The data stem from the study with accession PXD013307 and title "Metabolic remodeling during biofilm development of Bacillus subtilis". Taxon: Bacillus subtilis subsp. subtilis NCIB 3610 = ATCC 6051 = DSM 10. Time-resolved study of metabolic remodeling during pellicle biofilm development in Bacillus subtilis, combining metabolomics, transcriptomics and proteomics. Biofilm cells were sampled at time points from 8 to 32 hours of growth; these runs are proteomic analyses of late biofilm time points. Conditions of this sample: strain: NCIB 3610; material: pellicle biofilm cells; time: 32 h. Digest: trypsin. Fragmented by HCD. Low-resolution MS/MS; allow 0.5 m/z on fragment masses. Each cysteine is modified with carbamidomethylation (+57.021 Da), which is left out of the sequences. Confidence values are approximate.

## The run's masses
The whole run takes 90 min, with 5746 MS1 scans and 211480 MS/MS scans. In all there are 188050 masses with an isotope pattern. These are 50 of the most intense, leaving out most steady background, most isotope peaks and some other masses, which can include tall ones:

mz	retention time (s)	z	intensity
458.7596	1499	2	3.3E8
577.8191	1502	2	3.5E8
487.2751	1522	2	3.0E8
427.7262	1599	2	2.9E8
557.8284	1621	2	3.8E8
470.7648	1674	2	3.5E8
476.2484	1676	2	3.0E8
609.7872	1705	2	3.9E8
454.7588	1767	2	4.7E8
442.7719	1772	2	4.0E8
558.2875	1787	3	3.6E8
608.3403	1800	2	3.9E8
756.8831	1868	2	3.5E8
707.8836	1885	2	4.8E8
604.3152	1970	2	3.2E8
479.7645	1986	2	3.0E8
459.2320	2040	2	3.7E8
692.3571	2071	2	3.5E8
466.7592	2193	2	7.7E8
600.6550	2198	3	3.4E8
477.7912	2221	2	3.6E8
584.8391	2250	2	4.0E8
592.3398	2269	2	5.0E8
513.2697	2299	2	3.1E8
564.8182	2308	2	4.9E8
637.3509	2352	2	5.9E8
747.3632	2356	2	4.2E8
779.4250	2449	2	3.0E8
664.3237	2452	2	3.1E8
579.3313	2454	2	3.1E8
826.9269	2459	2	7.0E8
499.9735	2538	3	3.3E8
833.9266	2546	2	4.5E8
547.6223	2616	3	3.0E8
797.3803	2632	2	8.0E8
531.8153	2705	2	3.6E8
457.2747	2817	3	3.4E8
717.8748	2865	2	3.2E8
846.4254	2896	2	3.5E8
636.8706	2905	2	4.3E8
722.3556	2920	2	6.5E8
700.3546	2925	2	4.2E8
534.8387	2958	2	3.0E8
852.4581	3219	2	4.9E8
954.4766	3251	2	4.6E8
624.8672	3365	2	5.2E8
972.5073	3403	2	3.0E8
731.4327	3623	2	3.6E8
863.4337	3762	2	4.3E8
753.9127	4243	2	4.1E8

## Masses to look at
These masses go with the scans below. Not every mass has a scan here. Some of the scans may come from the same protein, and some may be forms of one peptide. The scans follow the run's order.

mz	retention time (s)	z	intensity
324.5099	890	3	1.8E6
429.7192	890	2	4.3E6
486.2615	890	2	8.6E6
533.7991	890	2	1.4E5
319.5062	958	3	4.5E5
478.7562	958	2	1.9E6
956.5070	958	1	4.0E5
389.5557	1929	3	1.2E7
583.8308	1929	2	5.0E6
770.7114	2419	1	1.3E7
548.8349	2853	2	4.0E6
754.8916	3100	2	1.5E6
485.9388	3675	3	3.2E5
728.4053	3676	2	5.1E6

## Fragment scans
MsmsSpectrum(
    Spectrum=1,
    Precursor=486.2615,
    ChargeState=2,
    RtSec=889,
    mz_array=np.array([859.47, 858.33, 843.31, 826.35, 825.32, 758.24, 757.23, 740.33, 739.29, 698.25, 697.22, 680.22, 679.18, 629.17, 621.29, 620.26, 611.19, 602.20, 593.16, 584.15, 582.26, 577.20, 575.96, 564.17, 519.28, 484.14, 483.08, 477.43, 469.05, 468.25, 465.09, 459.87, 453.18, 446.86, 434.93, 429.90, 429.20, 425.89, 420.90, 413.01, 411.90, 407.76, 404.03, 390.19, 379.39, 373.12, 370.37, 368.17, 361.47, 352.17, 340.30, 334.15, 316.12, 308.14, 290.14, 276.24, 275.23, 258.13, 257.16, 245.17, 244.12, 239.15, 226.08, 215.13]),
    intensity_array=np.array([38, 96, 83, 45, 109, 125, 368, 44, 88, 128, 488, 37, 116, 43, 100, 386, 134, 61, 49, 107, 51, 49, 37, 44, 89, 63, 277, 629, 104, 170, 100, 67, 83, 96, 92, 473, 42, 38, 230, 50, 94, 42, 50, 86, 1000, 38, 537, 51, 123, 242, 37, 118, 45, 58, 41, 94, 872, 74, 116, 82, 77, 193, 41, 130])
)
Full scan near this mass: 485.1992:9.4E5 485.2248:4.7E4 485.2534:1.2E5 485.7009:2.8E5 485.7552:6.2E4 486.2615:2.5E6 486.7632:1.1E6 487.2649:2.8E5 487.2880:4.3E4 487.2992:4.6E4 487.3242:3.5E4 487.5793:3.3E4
Match: LTHTEDKK
Match probability: 99%
From: ATP-dependent Clp protease proteolytic subunit (clpP, P80244)
Ions assigned:
m/z 215.13: b2
m/z 257.16: y2-H2O
m/z 275.23: y2
m/z 334.15: b3-H2O
m/z 352.17: b3
m/z 373.12: y3-NH3
m/z 379.39: y6 2+
m/z 390.19: y3
m/z 429.90: y7 2+
m/z 453.18: b4
m/z 477.43: parent-H2O 2+
m/z 519.28: y4
m/z 564.17: b5-H2O
m/z 582.26: b5
m/z 602.20: y5-H2O
m/z 620.26: y5
m/z 621.29: y5 13C
m/z 679.18: b6-H2O
m/z 680.22: b6-H2O 13C
m/z 697.22: b6
m/z 698.25: b6 13C
m/z 739.29: y6-H2O
m/z 757.23: y6
m/z 758.24: y6 13C
m/z 825.32: b7
m/z 826.35: b7 13C
m/z 858.33: y7
m/z 859.47: y7 13C

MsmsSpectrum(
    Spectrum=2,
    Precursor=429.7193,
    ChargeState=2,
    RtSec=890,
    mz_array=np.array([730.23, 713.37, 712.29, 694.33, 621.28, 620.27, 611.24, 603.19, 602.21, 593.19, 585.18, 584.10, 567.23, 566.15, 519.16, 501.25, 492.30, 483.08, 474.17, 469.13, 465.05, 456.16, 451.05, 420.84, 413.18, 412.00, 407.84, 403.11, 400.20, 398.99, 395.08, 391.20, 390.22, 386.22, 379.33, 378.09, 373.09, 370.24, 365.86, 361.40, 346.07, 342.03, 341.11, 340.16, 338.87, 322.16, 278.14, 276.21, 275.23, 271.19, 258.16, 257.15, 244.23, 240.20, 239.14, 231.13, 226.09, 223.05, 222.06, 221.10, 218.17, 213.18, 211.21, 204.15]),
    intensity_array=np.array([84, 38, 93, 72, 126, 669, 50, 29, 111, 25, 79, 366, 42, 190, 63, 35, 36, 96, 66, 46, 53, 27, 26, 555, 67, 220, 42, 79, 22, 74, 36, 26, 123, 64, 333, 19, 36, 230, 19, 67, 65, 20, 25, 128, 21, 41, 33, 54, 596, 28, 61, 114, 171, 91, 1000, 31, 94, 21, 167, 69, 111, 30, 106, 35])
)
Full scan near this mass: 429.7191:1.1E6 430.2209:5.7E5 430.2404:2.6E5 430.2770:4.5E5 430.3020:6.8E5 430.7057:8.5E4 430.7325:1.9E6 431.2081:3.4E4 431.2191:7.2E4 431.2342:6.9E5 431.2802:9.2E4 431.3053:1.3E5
Against scan 1, the neutral mass is about 113.08 Da lighter. The two peak together, so the shorter may have broken off the longer in the ion source. The peaks in common include that scan's y2, y3, y5 and y6 2+. Shifted by that mass: scan 1's b3 to 239.14 (b2 here), b4 to 340.16 (b3 here), b5 to 469.13 (b4 here), b6 to 584.10 (b5 here), b7 to 712.29 (b6 here).
Match: THTEDKK
Match probability: 99%
From: ATP-dependent Clp protease proteolytic subunit (clpP, P80244)
Ions assigned:
m/z 211.21: a2
m/z 221.10: b2-H2O
m/z 222.06: b2-NH3
m/z 239.14: b2
m/z 257.15: y2-H2O
m/z 275.23: y2
m/z 322.16: b3-H2O
m/z 340.16: b3
m/z 370.24: y6-H2O 2+
m/z 379.33: y6 2+
m/z 390.22: y3
m/z 391.20: y3 13C
m/z 420.84: parent-H2O 2+
m/z 469.13: b4
m/z 501.25: y4-H2O
m/z 566.15: b5-H2O
m/z 567.23: b5-H2O 13C
m/z 584.10: b5
m/z 585.18: b5 13C
m/z 602.21: y5-H2O
m/z 620.27: y5
m/z 621.28: y5 13C
m/z 694.33: b6-H2O
m/z 712.29: b6
m/z 713.37: b6 13C

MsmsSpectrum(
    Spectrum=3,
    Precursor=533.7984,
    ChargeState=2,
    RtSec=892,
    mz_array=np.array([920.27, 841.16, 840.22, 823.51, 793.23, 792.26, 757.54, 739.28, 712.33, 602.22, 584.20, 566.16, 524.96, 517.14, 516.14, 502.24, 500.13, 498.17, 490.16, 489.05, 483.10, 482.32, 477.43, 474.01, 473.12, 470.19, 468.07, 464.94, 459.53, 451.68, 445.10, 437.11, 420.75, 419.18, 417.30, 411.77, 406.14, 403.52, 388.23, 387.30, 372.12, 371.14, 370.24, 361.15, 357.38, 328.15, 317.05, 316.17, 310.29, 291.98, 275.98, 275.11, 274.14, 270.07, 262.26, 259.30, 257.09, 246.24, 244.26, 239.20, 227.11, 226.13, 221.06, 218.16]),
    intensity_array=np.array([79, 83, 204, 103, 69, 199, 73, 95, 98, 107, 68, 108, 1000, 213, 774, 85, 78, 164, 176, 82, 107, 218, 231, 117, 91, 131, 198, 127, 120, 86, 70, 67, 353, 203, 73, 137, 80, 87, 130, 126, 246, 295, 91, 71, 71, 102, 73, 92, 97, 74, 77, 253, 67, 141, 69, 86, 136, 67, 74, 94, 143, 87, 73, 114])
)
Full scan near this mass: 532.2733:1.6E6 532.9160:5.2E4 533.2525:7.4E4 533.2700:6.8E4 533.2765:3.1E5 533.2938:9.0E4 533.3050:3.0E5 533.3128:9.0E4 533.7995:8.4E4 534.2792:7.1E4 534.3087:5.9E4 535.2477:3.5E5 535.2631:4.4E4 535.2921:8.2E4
Match: unassigned

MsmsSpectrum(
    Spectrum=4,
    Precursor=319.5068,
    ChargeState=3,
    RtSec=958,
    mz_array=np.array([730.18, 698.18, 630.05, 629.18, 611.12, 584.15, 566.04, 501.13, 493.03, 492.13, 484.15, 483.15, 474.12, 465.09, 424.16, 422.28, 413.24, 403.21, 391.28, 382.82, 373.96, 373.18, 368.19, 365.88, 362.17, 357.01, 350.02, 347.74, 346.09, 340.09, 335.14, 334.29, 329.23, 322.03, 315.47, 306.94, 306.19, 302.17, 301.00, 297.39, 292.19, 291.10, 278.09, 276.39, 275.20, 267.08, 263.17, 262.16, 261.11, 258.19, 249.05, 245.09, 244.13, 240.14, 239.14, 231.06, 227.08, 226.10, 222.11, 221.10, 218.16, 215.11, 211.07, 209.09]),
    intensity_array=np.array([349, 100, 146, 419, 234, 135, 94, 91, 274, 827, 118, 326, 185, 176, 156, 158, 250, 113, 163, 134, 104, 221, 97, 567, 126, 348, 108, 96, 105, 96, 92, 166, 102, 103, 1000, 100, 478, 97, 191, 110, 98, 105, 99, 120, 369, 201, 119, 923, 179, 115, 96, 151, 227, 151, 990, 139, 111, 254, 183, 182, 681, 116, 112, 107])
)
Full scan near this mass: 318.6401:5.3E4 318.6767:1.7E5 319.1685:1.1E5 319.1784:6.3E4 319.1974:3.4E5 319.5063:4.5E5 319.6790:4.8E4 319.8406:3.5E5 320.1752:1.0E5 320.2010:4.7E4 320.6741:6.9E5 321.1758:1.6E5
Match: ILTHTEDK
Match probability: 99%
From: ATP-dependent Clp protease proteolytic subunit (clpP, P80244)
Ions assigned:
m/z 209.09: b2-H2O
m/z 262.16: y2
m/z 315.47: y5 2+
m/z 365.88: y6 2+
m/z 391.28: y3
m/z 422.28: y7 2+
m/z 465.09: b4
m/z 492.13: y4
m/z 493.03: y4 13C
m/z 629.18: y5
m/z 630.05: y5 13C
m/z 730.18: y6

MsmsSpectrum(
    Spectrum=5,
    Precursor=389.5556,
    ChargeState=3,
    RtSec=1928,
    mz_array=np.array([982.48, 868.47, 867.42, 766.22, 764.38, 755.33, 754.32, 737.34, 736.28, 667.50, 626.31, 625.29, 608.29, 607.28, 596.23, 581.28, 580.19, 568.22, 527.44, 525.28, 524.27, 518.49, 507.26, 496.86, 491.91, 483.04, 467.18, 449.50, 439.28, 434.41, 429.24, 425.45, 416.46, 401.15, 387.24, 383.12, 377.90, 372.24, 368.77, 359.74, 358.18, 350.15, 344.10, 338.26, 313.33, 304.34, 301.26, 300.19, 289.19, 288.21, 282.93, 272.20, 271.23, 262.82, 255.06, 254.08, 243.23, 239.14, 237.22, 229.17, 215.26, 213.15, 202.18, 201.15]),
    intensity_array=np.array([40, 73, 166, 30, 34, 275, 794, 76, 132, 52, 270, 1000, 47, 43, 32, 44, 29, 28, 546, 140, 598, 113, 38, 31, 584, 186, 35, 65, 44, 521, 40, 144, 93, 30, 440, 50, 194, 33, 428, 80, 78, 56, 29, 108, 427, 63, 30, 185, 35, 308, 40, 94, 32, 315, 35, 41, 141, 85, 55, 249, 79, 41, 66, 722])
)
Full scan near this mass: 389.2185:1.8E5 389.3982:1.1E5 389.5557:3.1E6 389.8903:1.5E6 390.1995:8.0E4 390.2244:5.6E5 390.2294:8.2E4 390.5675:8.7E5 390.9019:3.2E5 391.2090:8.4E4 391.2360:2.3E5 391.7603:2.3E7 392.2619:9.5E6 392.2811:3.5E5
Match: LADLETHVLR
Match probability: 99%
From: Endonuclease V (nfi, P96724)
Ions assigned:
m/z 262.82: b5-H2O 2+ or y4 2+
m/z 288.21: y2
m/z 300.19: b3
m/z 313.33: y5 2+
m/z 368.77: y6-H2O 2+
m/z 377.90: y6 2+
m/z 387.24: y3
m/z 434.41: y7 2+
m/z 491.91: y8 2+
m/z 496.86: b9 2+
m/z 507.26: y4-NH3
m/z 524.27: y4
m/z 525.28: y4 13C
m/z 527.44: y9 2+
m/z 607.28: y5-H2O
m/z 608.29: y5-NH3
m/z 625.29: y5
m/z 626.31: y5 13C
m/z 754.32: y6
m/z 755.33: y6 13C
m/z 867.42: y7
m/z 868.47: y7 13C
m/z 982.48: y8

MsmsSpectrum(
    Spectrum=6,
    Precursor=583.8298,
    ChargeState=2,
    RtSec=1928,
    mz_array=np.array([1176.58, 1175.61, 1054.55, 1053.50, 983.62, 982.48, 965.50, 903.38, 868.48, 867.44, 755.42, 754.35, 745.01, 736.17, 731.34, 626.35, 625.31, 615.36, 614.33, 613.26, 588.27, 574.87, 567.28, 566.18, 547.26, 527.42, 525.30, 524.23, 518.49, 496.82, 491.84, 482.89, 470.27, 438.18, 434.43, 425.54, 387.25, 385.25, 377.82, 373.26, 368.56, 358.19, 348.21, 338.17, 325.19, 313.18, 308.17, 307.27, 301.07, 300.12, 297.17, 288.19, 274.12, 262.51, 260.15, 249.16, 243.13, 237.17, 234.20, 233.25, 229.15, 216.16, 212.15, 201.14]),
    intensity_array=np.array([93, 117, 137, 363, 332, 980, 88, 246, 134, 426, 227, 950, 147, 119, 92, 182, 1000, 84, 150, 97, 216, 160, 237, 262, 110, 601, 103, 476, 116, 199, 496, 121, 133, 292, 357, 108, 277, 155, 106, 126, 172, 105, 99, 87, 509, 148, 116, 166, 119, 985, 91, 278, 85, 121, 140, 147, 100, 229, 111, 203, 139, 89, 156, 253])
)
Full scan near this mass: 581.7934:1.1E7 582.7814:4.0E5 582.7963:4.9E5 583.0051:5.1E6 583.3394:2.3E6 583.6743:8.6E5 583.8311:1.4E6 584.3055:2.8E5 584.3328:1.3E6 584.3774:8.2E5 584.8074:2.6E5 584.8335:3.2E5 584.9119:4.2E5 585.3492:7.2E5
The same neutral mass as scan 5, at another charge and at about the same time. Recurring here: that scan's y5 2+, y6, y6 2+, y7, y7 2+, y8, y8 2+ and y9 2+.
Match: LADLETHVLR
Match probability: 99%
From: Endonuclease V (nfi, P96724)
Ions assigned:
m/z 288.19: y2
m/z 300.12: b3
m/z 313.18: y5 2+
m/z 377.82: y6 2+
m/z 385.25: a4
m/z 387.25: y3
m/z 434.43: y7 2+
m/z 491.84: y8 2+
m/z 524.23: y4
m/z 525.30: y4 13C
m/z 527.42: y9 2+
m/z 574.87: parent-H2O 2+
m/z 625.31: y5
m/z 626.35: y5 13C
m/z 754.35: y6
m/z 755.42: y6 13C
m/z 867.44: y7
m/z 868.48: y7 13C
m/z 982.48: y8
m/z 983.62: y8 13C
m/z 1053.50: y9
m/z 1054.55: y9 13C

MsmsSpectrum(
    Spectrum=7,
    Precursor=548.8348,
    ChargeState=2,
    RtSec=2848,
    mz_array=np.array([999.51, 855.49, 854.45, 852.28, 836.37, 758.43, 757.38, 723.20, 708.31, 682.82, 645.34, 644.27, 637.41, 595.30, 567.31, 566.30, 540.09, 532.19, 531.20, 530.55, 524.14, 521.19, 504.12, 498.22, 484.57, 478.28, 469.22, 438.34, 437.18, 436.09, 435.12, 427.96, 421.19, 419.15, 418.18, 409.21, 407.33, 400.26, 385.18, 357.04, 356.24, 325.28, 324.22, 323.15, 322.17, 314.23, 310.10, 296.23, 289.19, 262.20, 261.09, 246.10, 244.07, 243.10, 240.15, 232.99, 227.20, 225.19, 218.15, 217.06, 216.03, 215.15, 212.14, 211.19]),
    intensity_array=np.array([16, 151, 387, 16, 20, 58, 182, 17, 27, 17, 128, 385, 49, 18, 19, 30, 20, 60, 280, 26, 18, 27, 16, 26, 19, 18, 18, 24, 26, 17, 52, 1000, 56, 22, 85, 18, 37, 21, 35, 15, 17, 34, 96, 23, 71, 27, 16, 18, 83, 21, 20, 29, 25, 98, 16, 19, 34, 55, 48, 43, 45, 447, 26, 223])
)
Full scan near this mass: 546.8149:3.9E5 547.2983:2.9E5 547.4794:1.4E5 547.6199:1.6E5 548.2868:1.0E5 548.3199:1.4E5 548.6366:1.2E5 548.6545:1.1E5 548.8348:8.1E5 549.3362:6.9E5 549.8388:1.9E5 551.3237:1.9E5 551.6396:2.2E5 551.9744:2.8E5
Match: ELPLIIEAAK
Match probability: 99%
From: Endonuclease V (nfi, P96724)
Ions assigned:
m/z 215.15: a2
m/z 218.15: y2
m/z 225.19: b2-H2O
m/z 243.10: b2
m/z 289.19: y3
m/z 322.17: b3-H2O
m/z 418.18: y4
m/z 419.15: y4 13C
m/z 427.96: y8 2+
m/z 435.12: b4-H2O
m/z 436.09: b4-H2O 13C
m/z 531.20: y5
m/z 532.19: y5 13C
m/z 566.30: b5
m/z 644.27: y6
m/z 645.34: y6 13C
m/z 757.38: y7
m/z 758.43: y7 13C
m/z 854.45: y8
m/z 855.49: y8 13C

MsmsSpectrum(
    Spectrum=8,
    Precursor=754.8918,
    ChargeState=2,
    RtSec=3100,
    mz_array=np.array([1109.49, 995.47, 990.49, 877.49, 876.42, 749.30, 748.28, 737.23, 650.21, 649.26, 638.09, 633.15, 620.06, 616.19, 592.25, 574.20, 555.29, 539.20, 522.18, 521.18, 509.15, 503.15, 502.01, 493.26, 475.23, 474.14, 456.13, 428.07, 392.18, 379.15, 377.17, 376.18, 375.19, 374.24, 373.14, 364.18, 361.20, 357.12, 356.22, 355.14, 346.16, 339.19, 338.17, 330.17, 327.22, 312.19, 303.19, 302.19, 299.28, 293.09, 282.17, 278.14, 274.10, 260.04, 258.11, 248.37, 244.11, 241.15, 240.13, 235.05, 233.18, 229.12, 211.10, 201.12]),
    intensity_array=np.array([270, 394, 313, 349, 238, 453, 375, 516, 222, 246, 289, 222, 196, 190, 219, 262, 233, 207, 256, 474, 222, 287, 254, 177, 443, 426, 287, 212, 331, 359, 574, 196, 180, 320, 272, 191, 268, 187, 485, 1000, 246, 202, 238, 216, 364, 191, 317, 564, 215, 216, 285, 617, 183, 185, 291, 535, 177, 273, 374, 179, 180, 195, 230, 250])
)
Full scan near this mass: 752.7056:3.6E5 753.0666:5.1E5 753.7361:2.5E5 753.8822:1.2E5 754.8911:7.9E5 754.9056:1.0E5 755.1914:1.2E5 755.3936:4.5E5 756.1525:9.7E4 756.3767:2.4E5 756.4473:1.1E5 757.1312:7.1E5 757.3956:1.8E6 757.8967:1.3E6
Match: EQDFLQVQFNLK
Match probability: 99%
From: Endonuclease V (nfi, P96724)
Ions assigned:
m/z 240.13: b2-H2O
m/z 258.11: b2
m/z 260.04: y2
m/z 355.14: b3-H2O
m/z 373.14: b3
m/z 374.24: y3
m/z 502.01: b4-H2O
m/z 503.15: b4-NH3 or y4-H2O
m/z 521.18: y4
m/z 616.19: b5-NH3
m/z 633.15: b5
m/z 649.26: y5
m/z 748.28: y6
m/z 876.42: y7

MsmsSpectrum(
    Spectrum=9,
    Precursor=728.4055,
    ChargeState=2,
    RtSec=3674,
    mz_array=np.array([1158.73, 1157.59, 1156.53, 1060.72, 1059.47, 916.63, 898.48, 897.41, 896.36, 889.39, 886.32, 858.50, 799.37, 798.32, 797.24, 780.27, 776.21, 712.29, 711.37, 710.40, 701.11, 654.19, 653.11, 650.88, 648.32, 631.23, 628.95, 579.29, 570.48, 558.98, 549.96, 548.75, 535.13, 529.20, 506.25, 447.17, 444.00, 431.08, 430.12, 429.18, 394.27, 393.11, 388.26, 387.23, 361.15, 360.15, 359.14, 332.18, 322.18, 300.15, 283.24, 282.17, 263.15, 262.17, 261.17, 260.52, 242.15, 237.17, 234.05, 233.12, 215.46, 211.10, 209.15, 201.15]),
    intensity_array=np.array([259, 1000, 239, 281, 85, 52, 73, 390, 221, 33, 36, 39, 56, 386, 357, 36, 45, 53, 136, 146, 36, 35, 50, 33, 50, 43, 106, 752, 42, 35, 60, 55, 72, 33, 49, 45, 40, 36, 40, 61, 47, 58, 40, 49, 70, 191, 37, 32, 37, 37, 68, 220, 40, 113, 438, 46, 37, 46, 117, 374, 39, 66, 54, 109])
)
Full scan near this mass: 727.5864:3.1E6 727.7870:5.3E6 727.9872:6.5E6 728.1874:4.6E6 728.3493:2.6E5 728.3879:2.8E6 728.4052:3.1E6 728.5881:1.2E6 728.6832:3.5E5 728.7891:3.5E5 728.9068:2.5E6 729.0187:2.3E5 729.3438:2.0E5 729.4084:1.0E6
Match: ISVPYVSGFLAFR
Match probability: 99%
From: Endonuclease V (nfi, P96724)
Ions assigned:
m/z 201.15: b2
m/z 282.17: b3-H2O
m/z 300.15: b3
m/z 322.18: y2
m/z 393.11: y3
m/z 506.25: y4
m/z 579.29: y10 2+
m/z 653.11: y5
m/z 710.40: y6
m/z 780.27: y7-NH3
m/z 797.24: y7
m/z 896.36: y8
m/z 1059.47: y9
m/z 1156.53: y10

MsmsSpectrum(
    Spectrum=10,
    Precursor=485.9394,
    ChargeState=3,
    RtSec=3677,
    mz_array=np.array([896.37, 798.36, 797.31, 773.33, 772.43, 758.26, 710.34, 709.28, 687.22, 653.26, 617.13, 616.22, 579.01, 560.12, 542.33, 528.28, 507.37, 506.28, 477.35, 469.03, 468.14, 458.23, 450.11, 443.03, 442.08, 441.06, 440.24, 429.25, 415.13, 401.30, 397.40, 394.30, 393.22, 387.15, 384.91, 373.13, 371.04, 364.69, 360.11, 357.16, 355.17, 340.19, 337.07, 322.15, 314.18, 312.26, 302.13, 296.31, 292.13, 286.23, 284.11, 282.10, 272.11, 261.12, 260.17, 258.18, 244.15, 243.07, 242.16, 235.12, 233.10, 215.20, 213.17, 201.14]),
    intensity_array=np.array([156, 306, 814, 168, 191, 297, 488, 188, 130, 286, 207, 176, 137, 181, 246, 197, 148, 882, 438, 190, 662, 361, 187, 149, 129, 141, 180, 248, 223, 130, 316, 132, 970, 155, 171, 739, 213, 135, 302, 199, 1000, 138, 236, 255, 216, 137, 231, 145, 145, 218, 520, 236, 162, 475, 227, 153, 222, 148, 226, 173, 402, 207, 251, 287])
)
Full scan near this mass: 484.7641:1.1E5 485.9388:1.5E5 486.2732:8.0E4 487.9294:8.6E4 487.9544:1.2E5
The same neutral mass as scan 9, in a different charge state and at about the same time. Recurring here: that scan's b2, y2, y3, y4, y5, y6, y7 and y10 2+.
Match: ISVPYVSGFLAFR
Match probability: 99%
From: Endonuclease V (nfi, P96724)
Ions assigned:
m/z 201.14: b2
m/z 322.15: y2
m/z 393.22: y3
m/z 394.30: y3 13C
m/z 506.28: y4
m/z 507.37: y4 13C
m/z 579.01: y10 2+
m/z 653.26: y5
m/z 710.34: y6
m/z 797.31: y7
m/z 798.36: y7 13C

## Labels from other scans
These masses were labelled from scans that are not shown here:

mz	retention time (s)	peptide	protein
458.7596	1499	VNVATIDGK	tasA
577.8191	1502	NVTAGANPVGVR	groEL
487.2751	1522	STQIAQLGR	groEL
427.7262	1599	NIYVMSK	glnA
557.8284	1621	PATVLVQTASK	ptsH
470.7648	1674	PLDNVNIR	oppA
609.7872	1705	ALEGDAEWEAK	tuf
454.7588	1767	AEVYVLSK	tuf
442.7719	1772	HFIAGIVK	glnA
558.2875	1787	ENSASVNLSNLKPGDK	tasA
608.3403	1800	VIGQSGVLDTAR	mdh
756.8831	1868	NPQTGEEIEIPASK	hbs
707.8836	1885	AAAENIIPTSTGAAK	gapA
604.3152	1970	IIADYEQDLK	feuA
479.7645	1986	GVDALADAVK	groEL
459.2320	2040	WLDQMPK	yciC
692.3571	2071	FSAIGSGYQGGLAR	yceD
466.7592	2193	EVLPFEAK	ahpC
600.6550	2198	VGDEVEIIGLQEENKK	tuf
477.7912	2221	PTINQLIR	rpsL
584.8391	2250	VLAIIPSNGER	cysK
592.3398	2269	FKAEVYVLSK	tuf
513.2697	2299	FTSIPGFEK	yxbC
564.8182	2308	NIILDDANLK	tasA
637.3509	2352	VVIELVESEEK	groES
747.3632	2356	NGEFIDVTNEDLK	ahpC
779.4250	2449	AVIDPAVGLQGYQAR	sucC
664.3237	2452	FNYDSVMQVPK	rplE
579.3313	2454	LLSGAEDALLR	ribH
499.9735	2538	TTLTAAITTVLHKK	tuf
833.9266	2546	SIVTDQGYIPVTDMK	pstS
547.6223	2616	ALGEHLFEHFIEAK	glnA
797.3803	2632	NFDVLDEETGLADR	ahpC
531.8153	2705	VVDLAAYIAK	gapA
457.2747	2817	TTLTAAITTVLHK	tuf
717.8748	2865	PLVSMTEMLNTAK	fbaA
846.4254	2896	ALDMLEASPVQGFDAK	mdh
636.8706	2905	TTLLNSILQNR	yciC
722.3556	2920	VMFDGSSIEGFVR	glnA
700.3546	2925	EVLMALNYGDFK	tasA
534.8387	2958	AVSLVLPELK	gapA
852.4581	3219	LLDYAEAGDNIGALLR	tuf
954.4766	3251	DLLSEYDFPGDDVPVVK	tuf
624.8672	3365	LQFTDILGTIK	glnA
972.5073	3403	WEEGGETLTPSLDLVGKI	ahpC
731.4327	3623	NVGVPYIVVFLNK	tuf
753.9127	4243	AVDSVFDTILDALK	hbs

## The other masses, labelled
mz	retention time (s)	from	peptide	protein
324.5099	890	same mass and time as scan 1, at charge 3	LTHTEDKK	clpP
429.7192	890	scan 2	THTEDKK	clpP
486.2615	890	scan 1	LTHTEDKK	clpP
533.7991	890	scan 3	unknown	-
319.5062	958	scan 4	ILTHTEDK	clpP
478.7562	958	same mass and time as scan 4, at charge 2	ILTHTEDK	clpP
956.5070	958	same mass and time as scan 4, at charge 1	ILTHTEDK	clpP
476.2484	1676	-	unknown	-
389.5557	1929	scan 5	LADLETHVLR	nfi
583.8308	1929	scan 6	LADLETHVLR	nfi
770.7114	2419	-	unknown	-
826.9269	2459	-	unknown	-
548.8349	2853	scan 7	ELPLIIEAAK	nfi
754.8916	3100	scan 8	EQDFLQVQFNLK	nfi
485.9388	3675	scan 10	ISVPYVSGFLAFR	nfi
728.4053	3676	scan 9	ISVPYVSGFLAFR	nfi
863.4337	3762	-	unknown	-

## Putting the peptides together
- Scans 1, 2 and 4: 3 peptides of ATP-dependent Clp protease proteolytic subunit (clpP, P80244). These scans cover residues 189-197 of its 197 residues.
- Scans 5, 6, 7, 8, 9 and 10: 4 peptides of Endonuclease V (nfi, P96724). These scans cover residues 14-25, 82-104 and 221-230 of its 238 residues.